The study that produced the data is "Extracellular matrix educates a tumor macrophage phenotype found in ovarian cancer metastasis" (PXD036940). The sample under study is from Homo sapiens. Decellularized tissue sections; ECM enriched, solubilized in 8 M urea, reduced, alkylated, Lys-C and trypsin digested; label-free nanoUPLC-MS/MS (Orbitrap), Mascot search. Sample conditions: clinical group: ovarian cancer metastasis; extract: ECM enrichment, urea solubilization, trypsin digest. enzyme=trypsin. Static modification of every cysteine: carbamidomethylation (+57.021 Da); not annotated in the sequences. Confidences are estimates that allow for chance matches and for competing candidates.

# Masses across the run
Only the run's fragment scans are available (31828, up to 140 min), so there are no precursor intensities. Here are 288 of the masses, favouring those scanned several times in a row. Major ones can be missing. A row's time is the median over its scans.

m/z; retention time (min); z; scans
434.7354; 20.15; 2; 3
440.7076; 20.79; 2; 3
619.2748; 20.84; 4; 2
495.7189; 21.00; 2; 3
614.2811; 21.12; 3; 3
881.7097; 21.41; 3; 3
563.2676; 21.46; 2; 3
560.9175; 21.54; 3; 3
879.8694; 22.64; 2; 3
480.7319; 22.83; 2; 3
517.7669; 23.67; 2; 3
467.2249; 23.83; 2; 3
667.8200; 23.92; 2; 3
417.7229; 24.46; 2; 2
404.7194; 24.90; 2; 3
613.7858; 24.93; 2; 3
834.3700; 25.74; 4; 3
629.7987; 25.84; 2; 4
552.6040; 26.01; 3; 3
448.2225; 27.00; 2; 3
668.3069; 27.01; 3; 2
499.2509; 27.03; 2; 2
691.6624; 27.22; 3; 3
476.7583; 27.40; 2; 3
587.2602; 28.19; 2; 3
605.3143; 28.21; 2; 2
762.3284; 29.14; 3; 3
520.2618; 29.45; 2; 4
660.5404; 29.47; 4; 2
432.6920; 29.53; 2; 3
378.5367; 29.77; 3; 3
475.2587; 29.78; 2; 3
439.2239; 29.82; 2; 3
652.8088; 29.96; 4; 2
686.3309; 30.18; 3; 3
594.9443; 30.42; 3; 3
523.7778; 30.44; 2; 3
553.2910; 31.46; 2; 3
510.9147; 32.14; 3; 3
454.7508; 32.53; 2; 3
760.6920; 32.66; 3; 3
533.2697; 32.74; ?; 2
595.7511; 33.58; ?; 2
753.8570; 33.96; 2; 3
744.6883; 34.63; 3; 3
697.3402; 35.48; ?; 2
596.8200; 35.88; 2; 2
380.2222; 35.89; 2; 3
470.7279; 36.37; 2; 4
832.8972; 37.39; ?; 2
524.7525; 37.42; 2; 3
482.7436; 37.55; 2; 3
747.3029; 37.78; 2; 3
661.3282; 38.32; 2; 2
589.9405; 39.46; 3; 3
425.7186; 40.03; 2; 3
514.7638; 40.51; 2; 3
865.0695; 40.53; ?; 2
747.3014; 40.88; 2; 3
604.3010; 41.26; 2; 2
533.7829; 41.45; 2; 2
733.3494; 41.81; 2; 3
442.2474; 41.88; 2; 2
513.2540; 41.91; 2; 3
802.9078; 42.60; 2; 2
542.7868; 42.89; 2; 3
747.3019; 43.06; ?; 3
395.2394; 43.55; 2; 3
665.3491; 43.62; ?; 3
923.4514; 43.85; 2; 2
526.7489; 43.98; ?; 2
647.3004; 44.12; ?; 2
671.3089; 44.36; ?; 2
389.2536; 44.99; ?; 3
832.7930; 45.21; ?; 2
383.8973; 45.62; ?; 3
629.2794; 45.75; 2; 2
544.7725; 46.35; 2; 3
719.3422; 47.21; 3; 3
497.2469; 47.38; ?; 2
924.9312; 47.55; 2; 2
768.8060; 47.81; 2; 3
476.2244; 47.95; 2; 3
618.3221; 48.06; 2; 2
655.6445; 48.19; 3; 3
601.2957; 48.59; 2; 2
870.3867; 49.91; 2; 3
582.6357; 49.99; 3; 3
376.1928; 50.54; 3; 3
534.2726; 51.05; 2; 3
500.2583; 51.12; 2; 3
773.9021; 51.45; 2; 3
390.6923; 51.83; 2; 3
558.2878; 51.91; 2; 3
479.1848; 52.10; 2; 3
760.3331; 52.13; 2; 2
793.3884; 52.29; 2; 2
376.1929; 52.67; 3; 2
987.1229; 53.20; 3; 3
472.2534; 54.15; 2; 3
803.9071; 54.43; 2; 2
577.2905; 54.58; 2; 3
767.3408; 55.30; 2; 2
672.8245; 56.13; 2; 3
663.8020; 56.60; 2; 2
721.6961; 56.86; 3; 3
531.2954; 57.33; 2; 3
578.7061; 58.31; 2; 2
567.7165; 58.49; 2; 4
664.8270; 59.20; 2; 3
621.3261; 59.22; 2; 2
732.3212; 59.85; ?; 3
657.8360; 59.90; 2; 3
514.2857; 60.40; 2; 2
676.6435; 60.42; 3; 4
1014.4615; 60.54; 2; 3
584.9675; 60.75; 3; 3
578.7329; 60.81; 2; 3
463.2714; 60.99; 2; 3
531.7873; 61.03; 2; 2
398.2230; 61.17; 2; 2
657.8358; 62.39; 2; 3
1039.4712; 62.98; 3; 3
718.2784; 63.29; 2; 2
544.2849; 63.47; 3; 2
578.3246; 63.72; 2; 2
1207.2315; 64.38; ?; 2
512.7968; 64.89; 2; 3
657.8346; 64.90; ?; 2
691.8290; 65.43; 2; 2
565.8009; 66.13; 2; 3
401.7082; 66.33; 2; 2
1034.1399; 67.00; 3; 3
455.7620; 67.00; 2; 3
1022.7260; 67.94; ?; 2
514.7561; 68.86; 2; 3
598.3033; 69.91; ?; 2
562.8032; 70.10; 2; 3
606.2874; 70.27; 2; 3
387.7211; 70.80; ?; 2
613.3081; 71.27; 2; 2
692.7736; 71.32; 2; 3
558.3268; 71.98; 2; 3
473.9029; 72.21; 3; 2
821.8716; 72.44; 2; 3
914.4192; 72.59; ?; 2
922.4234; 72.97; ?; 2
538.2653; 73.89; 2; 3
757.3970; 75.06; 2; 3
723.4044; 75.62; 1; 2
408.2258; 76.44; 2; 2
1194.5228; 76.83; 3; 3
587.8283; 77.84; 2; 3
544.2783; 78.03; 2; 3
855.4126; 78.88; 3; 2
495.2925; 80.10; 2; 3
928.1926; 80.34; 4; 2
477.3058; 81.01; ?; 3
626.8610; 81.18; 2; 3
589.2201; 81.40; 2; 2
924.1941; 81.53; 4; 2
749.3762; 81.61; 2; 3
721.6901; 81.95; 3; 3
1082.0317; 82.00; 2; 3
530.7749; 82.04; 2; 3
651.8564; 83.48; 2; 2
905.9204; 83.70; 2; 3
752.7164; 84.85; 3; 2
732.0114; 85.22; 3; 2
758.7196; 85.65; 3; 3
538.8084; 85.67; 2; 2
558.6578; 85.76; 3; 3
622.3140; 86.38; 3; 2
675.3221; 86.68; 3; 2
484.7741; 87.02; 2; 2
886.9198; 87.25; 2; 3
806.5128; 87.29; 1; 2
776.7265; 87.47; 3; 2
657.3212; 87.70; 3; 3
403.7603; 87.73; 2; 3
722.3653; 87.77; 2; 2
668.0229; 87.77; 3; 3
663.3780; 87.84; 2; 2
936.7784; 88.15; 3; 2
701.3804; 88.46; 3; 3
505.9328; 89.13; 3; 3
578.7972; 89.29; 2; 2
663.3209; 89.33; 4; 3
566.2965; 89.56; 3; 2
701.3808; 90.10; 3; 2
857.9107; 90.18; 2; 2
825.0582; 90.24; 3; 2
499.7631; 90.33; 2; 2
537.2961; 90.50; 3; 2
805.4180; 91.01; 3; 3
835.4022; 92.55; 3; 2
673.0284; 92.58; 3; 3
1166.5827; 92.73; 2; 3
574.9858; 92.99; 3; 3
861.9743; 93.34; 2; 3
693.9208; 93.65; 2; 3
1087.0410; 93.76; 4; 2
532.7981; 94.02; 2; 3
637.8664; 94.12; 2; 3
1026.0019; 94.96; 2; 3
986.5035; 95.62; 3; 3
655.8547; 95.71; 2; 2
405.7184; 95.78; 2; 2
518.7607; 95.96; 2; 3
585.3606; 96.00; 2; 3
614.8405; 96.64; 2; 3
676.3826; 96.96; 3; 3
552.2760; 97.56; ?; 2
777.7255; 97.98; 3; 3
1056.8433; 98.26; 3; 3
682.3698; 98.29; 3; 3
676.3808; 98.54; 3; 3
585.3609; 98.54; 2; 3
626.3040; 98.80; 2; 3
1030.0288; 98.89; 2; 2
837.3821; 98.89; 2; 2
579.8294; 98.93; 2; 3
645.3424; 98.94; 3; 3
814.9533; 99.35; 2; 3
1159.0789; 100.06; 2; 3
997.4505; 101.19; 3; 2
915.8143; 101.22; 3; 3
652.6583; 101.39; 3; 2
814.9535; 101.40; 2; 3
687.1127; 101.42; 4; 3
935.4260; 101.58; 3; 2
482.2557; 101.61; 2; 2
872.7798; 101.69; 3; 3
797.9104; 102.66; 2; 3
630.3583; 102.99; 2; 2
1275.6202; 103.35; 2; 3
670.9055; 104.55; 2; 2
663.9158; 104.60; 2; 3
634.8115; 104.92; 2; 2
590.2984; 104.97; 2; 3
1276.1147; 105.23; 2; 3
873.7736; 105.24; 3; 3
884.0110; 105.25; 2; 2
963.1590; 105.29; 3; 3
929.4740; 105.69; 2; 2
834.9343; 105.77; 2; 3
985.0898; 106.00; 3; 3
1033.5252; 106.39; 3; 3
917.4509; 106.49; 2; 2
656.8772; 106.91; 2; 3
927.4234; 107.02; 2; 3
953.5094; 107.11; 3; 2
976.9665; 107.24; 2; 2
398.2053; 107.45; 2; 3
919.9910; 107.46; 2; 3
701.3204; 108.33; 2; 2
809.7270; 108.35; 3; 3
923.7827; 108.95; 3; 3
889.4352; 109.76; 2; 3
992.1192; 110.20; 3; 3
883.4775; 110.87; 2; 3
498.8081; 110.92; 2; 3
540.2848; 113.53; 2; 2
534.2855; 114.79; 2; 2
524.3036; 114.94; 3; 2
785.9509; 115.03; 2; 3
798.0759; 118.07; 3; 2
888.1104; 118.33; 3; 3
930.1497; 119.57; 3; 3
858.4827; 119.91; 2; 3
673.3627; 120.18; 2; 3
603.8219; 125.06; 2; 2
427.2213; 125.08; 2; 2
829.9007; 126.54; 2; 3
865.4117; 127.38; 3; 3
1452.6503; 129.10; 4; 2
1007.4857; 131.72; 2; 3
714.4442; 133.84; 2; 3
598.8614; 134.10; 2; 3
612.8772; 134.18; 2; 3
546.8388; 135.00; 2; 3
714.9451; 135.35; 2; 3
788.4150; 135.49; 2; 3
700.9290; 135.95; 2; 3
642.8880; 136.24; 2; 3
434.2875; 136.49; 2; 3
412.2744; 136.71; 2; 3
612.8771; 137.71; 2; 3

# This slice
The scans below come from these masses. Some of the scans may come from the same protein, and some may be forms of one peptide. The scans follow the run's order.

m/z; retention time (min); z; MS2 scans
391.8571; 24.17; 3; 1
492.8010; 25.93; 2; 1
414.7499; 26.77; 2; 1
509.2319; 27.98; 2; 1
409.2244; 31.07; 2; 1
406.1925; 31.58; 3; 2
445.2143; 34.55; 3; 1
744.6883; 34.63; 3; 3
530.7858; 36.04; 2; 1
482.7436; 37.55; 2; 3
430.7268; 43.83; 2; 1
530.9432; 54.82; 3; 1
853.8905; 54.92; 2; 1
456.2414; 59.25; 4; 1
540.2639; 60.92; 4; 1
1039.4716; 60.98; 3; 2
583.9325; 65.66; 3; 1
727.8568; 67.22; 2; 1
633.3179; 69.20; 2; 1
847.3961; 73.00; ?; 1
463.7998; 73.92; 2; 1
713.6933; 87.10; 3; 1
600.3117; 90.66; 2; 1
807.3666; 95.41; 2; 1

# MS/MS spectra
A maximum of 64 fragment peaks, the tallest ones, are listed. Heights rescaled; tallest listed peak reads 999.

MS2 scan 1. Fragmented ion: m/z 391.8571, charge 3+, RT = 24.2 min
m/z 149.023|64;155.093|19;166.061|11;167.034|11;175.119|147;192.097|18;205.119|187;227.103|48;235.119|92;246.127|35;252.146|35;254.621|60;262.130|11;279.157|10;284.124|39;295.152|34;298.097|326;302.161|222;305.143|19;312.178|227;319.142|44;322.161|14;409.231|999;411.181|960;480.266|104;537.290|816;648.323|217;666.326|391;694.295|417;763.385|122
Possible sequences:
1) HCLPEGAPHR (confidence 99%)
Ions assigned:
175.119 y1
312.178 y2
409.231 y3
205.119 y3++
480.266 y4
537.290 y5
666.326 y6
763.385 y7
298.097 b2
411.181 b3
254.621 b4++
319.142 b5++
694.295 b6
295.152 y2-NH3
648.323 y6-H2O
227.103 internal PE
235.119 internal PH
284.124 internal PEG

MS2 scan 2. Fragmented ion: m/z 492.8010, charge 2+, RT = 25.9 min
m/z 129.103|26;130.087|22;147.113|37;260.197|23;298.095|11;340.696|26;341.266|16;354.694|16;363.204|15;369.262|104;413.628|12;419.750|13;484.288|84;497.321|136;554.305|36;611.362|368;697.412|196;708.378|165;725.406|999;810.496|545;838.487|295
Possible sequences:
1) RVIQNNLK (confidence 99%)
Ions assigned:
147.113 y1
260.197 y2
369.262 b3
497.321 b4
611.362 b5
725.406 b6
363.204 b6++
838.487 b7
419.750 b7++
129.103 y1-H2O
130.087 y1-NH3
708.378 b6-NH3
354.694 b6-NH3++
341.266 a3
697.412 a6
810.496 a7
484.288 precursor-NH3++

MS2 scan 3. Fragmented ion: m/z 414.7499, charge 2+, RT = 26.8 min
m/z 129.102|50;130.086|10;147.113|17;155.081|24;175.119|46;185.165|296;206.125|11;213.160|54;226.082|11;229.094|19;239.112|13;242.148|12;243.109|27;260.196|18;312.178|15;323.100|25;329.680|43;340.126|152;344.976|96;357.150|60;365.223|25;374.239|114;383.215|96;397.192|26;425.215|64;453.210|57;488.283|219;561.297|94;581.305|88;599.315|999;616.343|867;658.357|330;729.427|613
Compared with scan 2, this peptide measures about 156.10 Da lighter. Shared peaks include that scan's y1 and y2. Shifted by that mass: scan 2's b3 to 213.160 (b2 here).
Possible sequences:
1) VIQNNLK (confidence 99%)
Ions assigned:
147.113 y1
260.196 y2
374.239 y3
488.283 y4
616.343 y5
729.427 y6
365.223 y6++
213.160 b2
129.102 y1-H2O
130.086 y1-NH3
599.315 y5-NH3
185.165 a2
229.094 internal NN
242.148 internal IQ
243.109 internal QN
357.150 internal QNN

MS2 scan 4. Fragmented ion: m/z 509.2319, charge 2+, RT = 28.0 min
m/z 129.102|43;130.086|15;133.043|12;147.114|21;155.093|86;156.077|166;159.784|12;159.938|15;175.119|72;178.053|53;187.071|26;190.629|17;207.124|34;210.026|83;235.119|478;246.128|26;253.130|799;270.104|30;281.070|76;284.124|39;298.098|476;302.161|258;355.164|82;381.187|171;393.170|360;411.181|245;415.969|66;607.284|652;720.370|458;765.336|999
Compared with scan 1, this peptide measures about 156.10 Da lighter. Shared peaks include that scan's b2 and b3. Moved by the same mass: scan 1's y2 to 156.077 (y1 here), y3 to 253.130 (y2 here), y5 to 381.187 (y4 here), y7 to 607.284 (y6 here).
Possible sequences:
1) HCLPEGAPH (confidence 99%)
Ions assigned:
156.077 y1
253.130 y2
381.187 y4
607.284 y6
720.370 y7
298.098 b2
411.181 b3
765.336 b7
235.119 y2-H2O
393.170 b3-H2O
270.104 a2
187.071 internal EG
284.124 internal PEG
355.164 internal PEGA
133.043 immonium C(cam)

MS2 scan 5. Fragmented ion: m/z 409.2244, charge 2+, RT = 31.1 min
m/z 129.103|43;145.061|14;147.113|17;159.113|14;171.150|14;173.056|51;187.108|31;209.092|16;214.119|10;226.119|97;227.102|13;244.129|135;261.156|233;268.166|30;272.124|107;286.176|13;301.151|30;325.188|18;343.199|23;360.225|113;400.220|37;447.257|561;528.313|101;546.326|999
Possible sequences:
1) DGVVSVNK (confidence 99%)
Ions assigned:
147.113 y1
261.156 y2
360.225 y3
447.257 y4
546.326 y5
173.056 b2
272.124 b3
129.103 y1-H2O
343.199 y3-NH3
528.313 y5-H2O
145.061 a2
244.129 a3
400.220 precursor-H2O++
159.113 internal VS-CO
187.108 internal VS
214.119 internal VN
268.166 internal VVS-H2O
286.176 internal VVS
301.151 internal SVN

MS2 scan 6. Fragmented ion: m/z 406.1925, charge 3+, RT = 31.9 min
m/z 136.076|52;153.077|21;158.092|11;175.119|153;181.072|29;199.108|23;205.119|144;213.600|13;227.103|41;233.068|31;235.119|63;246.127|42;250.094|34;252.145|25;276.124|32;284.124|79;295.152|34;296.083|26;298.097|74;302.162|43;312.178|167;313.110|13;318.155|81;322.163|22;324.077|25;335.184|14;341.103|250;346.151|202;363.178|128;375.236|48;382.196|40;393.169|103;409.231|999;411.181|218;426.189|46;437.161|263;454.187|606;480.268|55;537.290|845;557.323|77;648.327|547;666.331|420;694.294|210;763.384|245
Relative to scan 1, this peptide measures about 43.01 Da heavier. Recurring here: scan 1's y1, y2, y3, y3++, y4, y5, y6 and y7. Shifted by that mass, divided by the ion's charge: that scan's b2 to 341.103, b3 to 454.187, b4++ to 276.124.
Possible sequences:
1) (carb)-HCLPEGAPHR (confidence 90%)
Ions assigned:
175.119 y1
312.178 y2
409.231 y3
205.119 y3++
480.268 y4
537.290 y5
666.331 y6
763.384 y7
382.196 y7++
181.072 b1
341.103 b2
454.187 b3
276.124 b4++
158.092 y1-NH3
295.152 y2-NH3
648.327 y6-H2O
153.077 a1
313.110 a2
426.189 a3
199.108 internal PE-CO
227.103 internal PE
235.119 internal PH
284.124 internal PEG
363.178 internal GAPH

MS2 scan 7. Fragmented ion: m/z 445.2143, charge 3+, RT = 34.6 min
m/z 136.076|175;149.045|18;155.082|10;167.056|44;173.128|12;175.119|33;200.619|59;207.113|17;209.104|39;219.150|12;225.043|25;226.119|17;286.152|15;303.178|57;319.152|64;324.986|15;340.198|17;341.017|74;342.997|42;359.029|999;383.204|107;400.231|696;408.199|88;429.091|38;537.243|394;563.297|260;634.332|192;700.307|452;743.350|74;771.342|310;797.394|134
Possible sequences:
1) HAQAQ(deam)YAYPGAR (confidence 98%)
Ions assigned:
175.119 y1
303.178 y3
400.231 y4
200.619 y4++
563.297 y5
634.332 y6
797.394 y7
209.104 b2
408.199 b4
537.243 b5
700.307 b6
771.342 b7
286.152 y3-NH3
383.204 y4-NH3
319.152 b3-H2O
743.350 a7
155.082 internal PG
226.119 internal PGA
136.076 immonium Y

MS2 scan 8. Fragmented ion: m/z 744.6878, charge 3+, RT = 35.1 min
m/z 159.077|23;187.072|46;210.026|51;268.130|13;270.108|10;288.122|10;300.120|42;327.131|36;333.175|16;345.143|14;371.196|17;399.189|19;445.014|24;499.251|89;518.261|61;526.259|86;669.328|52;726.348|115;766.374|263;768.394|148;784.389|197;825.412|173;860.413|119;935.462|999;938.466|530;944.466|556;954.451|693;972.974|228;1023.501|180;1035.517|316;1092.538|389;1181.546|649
Possible sequences:
1) GETGP(ox)AGRP(ox)GEVGPP(ox)GPP(ox)GPAGEK (confidence 15%)
2) GETGPAGRP(ox)GEVGP(ox)P(ox)GPP(ox)GPAGEK (confidence 10%)
3) GETGPAGRP(ox)GEVGPP(ox)GPP(ox)GP(ox)AGEK (confidence 5%)
Same sequence; the site is what is uncertain.
Ions assigned (first sequence):
333.175 y3
768.394 y8
825.412 y9
938.466 y10
1035.517 y11
518.261 y11++
1092.538 y12
944.466 y20++
972.974 y21++
1023.501 y22++
187.072 b2
288.122 b3
345.143 b4
935.462 y20-H2O++
270.108 b3-H2O
327.131 b4-H2O
159.077 a2
268.130 internal GPP(ox)
300.120 internal P(ox)GE
399.189 internal P(ox)GEV

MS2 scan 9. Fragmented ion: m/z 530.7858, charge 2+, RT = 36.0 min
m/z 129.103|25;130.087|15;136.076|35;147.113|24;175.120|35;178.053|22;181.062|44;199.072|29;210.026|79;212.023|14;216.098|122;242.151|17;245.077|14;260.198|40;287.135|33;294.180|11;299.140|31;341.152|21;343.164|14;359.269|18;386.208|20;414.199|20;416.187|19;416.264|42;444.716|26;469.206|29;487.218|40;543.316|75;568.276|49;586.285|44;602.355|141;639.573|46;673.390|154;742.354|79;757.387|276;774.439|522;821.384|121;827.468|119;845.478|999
Possible sequences:
1) SQATAAGDVIK (confidence 99%)
Ions assigned:
147.113 y1
260.198 y2
359.269 y3
602.355 y6
673.390 y7
774.439 y8
845.478 y9
216.098 b2
287.135 b3
129.103 y1-H2O
130.087 y1-NH3
827.468 y9-H2O
199.072 b2-NH3
343.164 internal AGDV

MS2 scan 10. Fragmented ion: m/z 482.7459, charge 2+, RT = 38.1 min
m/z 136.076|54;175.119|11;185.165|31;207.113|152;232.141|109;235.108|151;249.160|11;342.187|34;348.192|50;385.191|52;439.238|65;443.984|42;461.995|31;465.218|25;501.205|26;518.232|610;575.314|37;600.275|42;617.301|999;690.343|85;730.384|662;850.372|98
Possible sequences:
1) AYIVGNDGR (confidence 99%)
Ions assigned:
175.119 y1
232.141 y2
518.232 y5
617.301 y6
730.384 y7
235.108 b2
348.192 b3
501.205 y5-NH3
600.275 y6-NH3
207.113 a2
136.076 immonium Y

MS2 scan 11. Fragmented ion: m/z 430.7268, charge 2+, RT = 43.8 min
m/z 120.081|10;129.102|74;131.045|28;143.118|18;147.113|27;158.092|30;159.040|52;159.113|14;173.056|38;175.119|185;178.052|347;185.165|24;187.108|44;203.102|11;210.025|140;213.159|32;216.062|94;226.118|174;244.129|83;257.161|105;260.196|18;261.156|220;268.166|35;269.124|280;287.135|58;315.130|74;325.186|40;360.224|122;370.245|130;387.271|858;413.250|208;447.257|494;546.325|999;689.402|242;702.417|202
Against scan 5, this peptide measures about 43.00 Da heavier. The peaks in common include that scan's y1, y2, y3, y4 and y5. Shifted by that mass: that scan's b2 to 216.062, b3 to 315.130.
Possible sequences:
1) (carb)-DGVVSVNK (confidence 85%)
Ions assigned:
147.113 y1
261.156 y2
360.224 y3
447.257 y4
546.325 y5
702.417 y7
159.040 b1
216.062 b2
315.130 b3
129.102 y1-H2O
244.129 y2-NH3
131.045 a1
287.135 a3
159.113 internal VS-CO
187.108 internal VS

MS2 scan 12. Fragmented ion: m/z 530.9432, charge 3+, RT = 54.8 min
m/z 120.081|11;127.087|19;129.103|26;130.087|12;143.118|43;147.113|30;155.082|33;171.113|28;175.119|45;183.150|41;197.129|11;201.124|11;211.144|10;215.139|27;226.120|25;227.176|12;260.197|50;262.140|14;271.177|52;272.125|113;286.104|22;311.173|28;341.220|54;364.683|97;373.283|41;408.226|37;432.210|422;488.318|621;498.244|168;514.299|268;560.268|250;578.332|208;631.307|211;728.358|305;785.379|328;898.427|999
Possible sequences:
1) GLTGPIGPP(ox)GPAGAP(ox)GDK (confidence 75%)
Ions assigned:
147.113 y1
262.140 y2
432.210 y4
560.268 y6
631.307 y7
728.358 y8
364.683 y8++
785.379 y9
898.427 y10
498.244 y11++
171.113 b2
129.103 y1-H2O
130.087 y1-NH3
272.125 y6-NH3++
311.173 b4-H2O
408.226 b5-H2O
578.332 b7-H2O
143.118 a2
127.087 internal GP-CO
155.082 internal GP
183.150 internal PI-CO
197.129 internal LT-H2O
211.144 internal PI
215.139 internal LT
226.120 internal GPA
286.104 internal P(ox)GD

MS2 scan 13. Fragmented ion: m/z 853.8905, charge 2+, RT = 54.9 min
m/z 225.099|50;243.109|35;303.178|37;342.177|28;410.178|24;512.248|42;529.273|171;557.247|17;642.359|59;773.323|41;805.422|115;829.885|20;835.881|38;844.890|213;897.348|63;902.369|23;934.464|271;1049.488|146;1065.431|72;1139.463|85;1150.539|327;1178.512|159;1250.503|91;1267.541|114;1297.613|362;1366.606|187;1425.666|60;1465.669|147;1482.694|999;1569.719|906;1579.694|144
Possible sequences:
1) HSGQFTDEYLPEQR (confidence 99%)
Ions assigned:
303.178 y2
529.273 y4
642.359 y5
805.422 y6
934.464 y7
1049.488 y8
1150.539 y9
1297.613 y10
1425.666 y11
1482.694 y12
1569.719 y13
225.099 b2
410.178 b4
557.247 b5
773.323 b7
902.369 b8
1065.431 b9
1178.512 b10
512.248 y4-NH3
1465.669 y12-NH3
844.890 precursor-H2O++

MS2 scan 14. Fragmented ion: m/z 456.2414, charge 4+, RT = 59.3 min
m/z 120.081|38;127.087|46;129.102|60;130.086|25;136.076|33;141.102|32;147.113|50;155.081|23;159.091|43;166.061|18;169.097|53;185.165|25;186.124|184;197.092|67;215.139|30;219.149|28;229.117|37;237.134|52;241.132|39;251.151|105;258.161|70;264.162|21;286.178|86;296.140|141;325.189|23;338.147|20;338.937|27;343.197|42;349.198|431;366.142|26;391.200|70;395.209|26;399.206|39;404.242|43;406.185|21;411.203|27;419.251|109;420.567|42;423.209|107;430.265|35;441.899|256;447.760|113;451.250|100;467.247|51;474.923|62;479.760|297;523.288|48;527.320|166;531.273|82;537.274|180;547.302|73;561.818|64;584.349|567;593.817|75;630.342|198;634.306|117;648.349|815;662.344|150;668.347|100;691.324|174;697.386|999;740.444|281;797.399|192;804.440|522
Possible sequences:
1) NVWVHLDGPGVTRPM(ox)K (confidence 99%)
Ions assigned:
147.113 y1
391.200 y3
547.302 y4
648.349 y5
804.440 y7
451.250 y8++
479.760 y9++
537.274 y10++
593.817 y11++
662.344 y12++
441.899 y12+++
474.923 y13+++
129.102 y1-H2O
130.086 y1-NH3
584.349 y5-CH4SO
630.342 y5-H2O
740.444 y7-CH4SO
419.251 y8-CH4SO++
447.760 y9-CH4SO++
561.818 y11-CH4SO++
197.092 b2-NH3
186.124 a2
159.091 immonium W

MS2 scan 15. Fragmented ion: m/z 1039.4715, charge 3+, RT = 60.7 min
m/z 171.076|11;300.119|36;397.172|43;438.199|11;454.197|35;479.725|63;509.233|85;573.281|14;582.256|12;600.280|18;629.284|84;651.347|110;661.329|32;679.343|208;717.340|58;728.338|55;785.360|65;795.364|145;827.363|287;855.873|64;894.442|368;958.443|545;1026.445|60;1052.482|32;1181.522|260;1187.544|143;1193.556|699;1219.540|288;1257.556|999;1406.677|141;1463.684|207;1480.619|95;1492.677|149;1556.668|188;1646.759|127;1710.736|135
Possible sequences:
1) GLP(ox)GPP(ox)GAPGP(ox)QGFQGPP(ox)GEP(ox)GEP(ox)GASGPM(ox)GPR (confidence 20%)
2) GLP(ox)GP(ox)PGAP(ox)GPQGFQGPP(ox)GEP(ox)GEP(ox)GASGPM(ox)GPR (confidence 20%)
Same sequence; the site is what is uncertain.
Ions assigned (first sequence):
573.281 y5
717.340 y7
958.443 y10
479.725 y10++
1257.556 y13
629.284 y13++
1556.668 y16
827.363 y17++
1710.736 y18
855.873 y18++
1219.540 y25++
679.343 b8
1406.677 b15
1463.684 b16
894.442 y10-CH4SO
1193.556 y13-CH4SO
1492.677 y16-CH4SO
795.364 y17-CH4SO++
1187.544 y25-CH4SO++
661.329 b8-H2O
651.347 a8
171.076 internal P(ox)G
300.119 internal P(ox)GE
397.172 internal PP(ox)GE
438.199 internal P(ox)GPP(ox)G
509.233 internal P(ox)GPP(ox)GA
600.280 internal PGP(ox)QGF

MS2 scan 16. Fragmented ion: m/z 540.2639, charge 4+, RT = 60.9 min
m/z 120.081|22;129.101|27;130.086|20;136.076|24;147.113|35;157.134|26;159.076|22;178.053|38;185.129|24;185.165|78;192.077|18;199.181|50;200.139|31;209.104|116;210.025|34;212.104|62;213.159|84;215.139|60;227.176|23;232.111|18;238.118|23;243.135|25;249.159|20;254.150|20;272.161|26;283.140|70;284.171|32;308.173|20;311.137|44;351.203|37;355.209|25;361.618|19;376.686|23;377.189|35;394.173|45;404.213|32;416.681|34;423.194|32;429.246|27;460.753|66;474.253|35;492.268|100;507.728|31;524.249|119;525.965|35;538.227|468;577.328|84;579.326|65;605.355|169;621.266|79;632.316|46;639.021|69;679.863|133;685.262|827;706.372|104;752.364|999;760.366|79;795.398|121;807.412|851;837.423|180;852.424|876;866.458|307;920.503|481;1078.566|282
Possible sequences:
1) AHVDDM(ox)PNALSALSDLHAHK (confidence 95%)
Ions assigned:
147.113 y1
284.171 y2
355.209 y3
492.268 y4
605.355 y5
807.412 y7
404.213 y7++
920.503 y8
460.753 y8++
1078.566 y10
209.104 b2
308.173 b3
212.104 b4++
538.227 b5
685.262 b6
129.101 y1-H2O
130.086 y1-NH3
679.863 y13-H2O++
621.266 b6-CH4SO
157.134 internal AL-CO
159.076 internal SA
185.129 internal AL
254.150 internal ALS-H2O
272.161 internal ALS
283.140 internal PNA

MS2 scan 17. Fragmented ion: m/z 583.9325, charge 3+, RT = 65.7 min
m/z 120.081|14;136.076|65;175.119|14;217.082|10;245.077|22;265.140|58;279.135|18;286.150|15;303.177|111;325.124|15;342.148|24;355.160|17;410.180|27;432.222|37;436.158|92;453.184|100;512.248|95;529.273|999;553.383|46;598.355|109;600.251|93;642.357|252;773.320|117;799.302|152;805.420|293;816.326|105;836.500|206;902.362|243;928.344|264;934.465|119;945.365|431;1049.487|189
Relative to scan 13, this peptide measures about 43.01 Da heavier. The peaks in common include scan 13's y2, y4, y5, y6, y7 and y8. Moved by the same mass: that scan's b4 to 453.184, b5 to 600.251, b7 to 816.326, b8 to 945.365.
Possible sequences:
1) (carb)-HSGQFTDEYLPEQR (confidence 85%)
Ions assigned:
175.119 y1
303.177 y2
432.222 y3
529.273 y4
265.140 y4++
642.357 y5
805.420 y6
934.465 y7
1049.487 y8
325.124 b3
453.184 b4
600.251 b5
816.326 b7
945.365 b8
286.150 y2-NH3
512.248 y4-NH3
436.158 b4-NH3
342.148 b6-H2O++
799.302 b7-NH3
928.344 b8-NH3
217.082 internal TD
245.077 internal DE
355.160 internal PEQ
120.081 immonium F
136.076 immonium Y

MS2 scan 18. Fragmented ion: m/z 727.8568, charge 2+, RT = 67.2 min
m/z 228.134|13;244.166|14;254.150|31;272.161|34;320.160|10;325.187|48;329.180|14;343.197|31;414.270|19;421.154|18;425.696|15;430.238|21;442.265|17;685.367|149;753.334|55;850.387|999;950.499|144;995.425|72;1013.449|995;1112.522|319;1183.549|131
Possible sequences:
1) GITAVYPYCPTGR (confidence 99%)
Ions assigned:
430.238 y4
753.334 y6
850.387 y7
425.696 y7++
1013.449 y8
1112.522 y9
1183.549 y10
272.161 b3
343.197 b4
442.265 b5
254.150 b3-H2O
325.187 b4-H2O
244.166 a3
414.270 a5
421.154 internal PYC

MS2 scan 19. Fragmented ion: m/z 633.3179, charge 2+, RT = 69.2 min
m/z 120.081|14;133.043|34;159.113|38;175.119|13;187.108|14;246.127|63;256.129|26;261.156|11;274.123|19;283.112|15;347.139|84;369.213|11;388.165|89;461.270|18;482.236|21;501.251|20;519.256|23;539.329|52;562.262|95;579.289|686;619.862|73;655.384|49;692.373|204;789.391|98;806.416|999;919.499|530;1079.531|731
Possible sequences:
1) SVCINLPGSYR (confidence 99%)
Ions assigned:
175.119 y1
482.236 y4
579.289 y5
692.373 y6
806.416 y7
919.499 y8
1079.531 y9
187.108 b2
347.139 b3
562.262 y5-NH3
789.391 y7-NH3
159.113 a2
246.127 internal CI-CO
274.123 internal CI
388.165 internal CIN
501.251 internal CINL
133.043 immonium C(cam)

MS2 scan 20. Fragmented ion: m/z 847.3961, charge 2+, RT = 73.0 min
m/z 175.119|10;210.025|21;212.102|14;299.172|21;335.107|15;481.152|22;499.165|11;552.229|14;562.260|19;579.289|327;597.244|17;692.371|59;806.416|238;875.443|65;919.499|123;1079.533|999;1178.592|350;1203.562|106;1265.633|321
Against scan 19, this peptide measures about 428.16 Da heavier. Recurring here: scan 19's y1, y5, y6, y7, y8 and y9.
Possible sequences:
1) CGPNSVCINLPGSYR (confidence 99%)
Ions assigned:
175.119 y1
579.289 y5
692.371 y6
806.416 y7
919.499 y8
1079.533 y9
1178.592 y10
1265.633 y11
562.260 y5-NH3
499.165 b5-NH3
597.244 b6-H2O
212.102 internal PN

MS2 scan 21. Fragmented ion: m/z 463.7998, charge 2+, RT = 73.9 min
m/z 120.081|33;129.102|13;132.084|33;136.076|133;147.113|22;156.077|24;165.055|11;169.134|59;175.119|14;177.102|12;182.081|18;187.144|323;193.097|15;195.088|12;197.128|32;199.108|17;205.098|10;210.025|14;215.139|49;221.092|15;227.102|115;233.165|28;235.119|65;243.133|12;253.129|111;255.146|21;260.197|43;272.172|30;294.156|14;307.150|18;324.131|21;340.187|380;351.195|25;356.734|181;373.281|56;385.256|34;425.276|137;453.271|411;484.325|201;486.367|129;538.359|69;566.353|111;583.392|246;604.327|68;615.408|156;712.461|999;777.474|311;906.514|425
Possible sequences:
1) TIPEIIIK (confidence 99%)
Ions assigned:
147.113 y1
260.197 y2
373.281 y3
486.367 y4
615.408 y5
712.461 y6
356.734 y6++
215.139 b2
129.102 y1-H2O
197.128 b2-H2O
187.144 a2
340.187 internal IPE
453.271 internal IPEI
566.353 internal PEIII

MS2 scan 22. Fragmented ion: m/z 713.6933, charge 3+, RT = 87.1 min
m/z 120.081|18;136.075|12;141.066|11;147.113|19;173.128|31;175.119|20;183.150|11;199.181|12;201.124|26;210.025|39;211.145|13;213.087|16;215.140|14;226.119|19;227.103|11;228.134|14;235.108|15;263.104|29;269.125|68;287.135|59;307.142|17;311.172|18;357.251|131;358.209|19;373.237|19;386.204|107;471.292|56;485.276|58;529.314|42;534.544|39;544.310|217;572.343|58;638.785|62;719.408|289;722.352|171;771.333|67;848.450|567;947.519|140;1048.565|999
Possible sequences:
1) GTQVVGSDM(ox)TVTVEFTNPLK (confidence 99%)
Ions assigned:
147.113 y1
357.251 y3
471.292 y4
572.343 y5
719.408 y6
848.450 y7
947.519 y8
1048.565 y9
287.135 b3
386.204 b4
485.276 b5
141.066 b2-H2O
269.125 b3-H2O
358.209 a4
173.128 internal TV-CO
183.150 internal PL-CO
201.124 internal TV
211.145 internal PL
228.134 internal QV
120.081 immonium F

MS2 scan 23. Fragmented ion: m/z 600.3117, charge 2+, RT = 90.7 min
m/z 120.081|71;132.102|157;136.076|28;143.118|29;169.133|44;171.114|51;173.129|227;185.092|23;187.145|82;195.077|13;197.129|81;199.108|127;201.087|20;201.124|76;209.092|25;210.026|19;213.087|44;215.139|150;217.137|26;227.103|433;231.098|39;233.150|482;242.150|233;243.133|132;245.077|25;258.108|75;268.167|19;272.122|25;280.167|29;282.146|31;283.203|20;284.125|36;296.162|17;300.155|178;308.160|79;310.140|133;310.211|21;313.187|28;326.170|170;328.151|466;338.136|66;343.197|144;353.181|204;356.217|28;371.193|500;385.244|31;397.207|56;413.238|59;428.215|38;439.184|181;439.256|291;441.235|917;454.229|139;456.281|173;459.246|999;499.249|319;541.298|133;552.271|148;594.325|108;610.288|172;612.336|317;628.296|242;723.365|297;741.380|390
Possible sequences:
1) AGLELGAEPETI (confidence 99%)
Ions assigned:
132.102 y1
233.150 y2
459.246 y4
242.150 b3
371.193 b4
541.298 b6
612.336 b7
741.380 b8
215.139 y2-H2O
441.235 y4-H2O
353.181 b4-H2O
594.325 b7-H2O
723.365 b8-H2O
343.197 a4
143.118 internal GL-CO
171.114 internal GL
199.108 internal EP-CO
201.087 internal AE
209.092 internal EP-H2O
213.087 internal ET-H2O
227.103 internal EP
231.098 internal ET
243.133 internal LE
258.108 internal GAE
282.146 internal GLE-H2O
300.155 internal GLE
310.140 internal PET-H2O
328.151 internal PET
356.217 internal LEL
413.238 internal GLEL

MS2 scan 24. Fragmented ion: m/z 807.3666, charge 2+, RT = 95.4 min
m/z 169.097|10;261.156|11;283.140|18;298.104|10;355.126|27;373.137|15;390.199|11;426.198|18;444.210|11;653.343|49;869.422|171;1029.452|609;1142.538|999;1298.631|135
Possible sequences:
1) EDAGVICSEFMSLR (confidence 90%)
Ions assigned:
653.343 y5
869.422 y7
1029.452 y8
1142.538 y9
1298.631 y11
373.137 b4
298.104 b3-H2O
355.126 b4-H2O

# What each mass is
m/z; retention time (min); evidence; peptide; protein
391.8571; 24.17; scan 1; HCLPEGAPHR; NID2
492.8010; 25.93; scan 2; RVIQNNLK; NID2
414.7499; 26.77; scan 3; VIQNNLK; NID2
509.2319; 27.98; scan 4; HCLPEGAPH; NID2
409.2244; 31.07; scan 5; DGVVSVNK; NID2
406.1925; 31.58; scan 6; (carb)-HCLPEGAPHR; NID2
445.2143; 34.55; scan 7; HAQAQ(deam)YAYPGAR; NID2
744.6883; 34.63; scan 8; GETGP(ox)AGRP(ox)GEVGPP(ox)GPP(ox)GPAGEK (only a guess); COL1A1, if the peptide is right
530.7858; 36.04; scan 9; SQATAAGDVIK; UQCRC2
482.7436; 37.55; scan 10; AYIVGNDGR; NID2
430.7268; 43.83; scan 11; (carb)-DGVVSVNK; NID2
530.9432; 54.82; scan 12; GLTGPIGPP(ox)GPAGAP(ox)GDK (uncertain); COL1A1, if the peptide is right
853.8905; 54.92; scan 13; HSGQFTDEYLPEQR; NID2
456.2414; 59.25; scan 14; NVWVHLDGPGVTRPM(ox)K; F13A1
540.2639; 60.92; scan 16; AHVDDM(ox)PNALSALSDLHAHK; HBA1 (or a close relative)
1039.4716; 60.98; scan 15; GLP(ox)GPP(ox)GAPGP(ox)QGFQGPP(ox)GEP(ox)GEP(ox)GASGPM(ox)GPR (only a guess); COL1A1, if the peptide is right
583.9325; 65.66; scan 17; (carb)-HSGQFTDEYLPEQR; NID2
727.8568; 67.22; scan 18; GITAVYPYCPTGR; NID2
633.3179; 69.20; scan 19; SVCINLPGSYR; NID2
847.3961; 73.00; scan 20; CGPNSVCINLPGSYR; NID2
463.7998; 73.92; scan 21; TIPEIIIK; F13A1
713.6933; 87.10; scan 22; GTQVVGSDM(ox)TVTVEFTNPLK; F13A1
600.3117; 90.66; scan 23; AGLELGAEPETI; NID2
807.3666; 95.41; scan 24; EDAGVICSEFMSLR; CD163

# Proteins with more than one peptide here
- Scans 1, 2, 3, 4, 5, 6, 7, 10, 11, 13, 17, 18, 19, 20 and 23: 12 peptides of Nidogen-2 (NID2, Q14112). These scans cover residues 522-531, 556-564, 812-826, 946-957, 1169-1180, 1309-1316, 1336-1357 and 1362-1374 of its 1375 residues.
- Scans 14, 21 and 22: 3 peptides of Coagulation factor XIII A chain (F13A1, P00488). These scans cover residues 629-636, 639-658 and 663-678 of its 732 residues.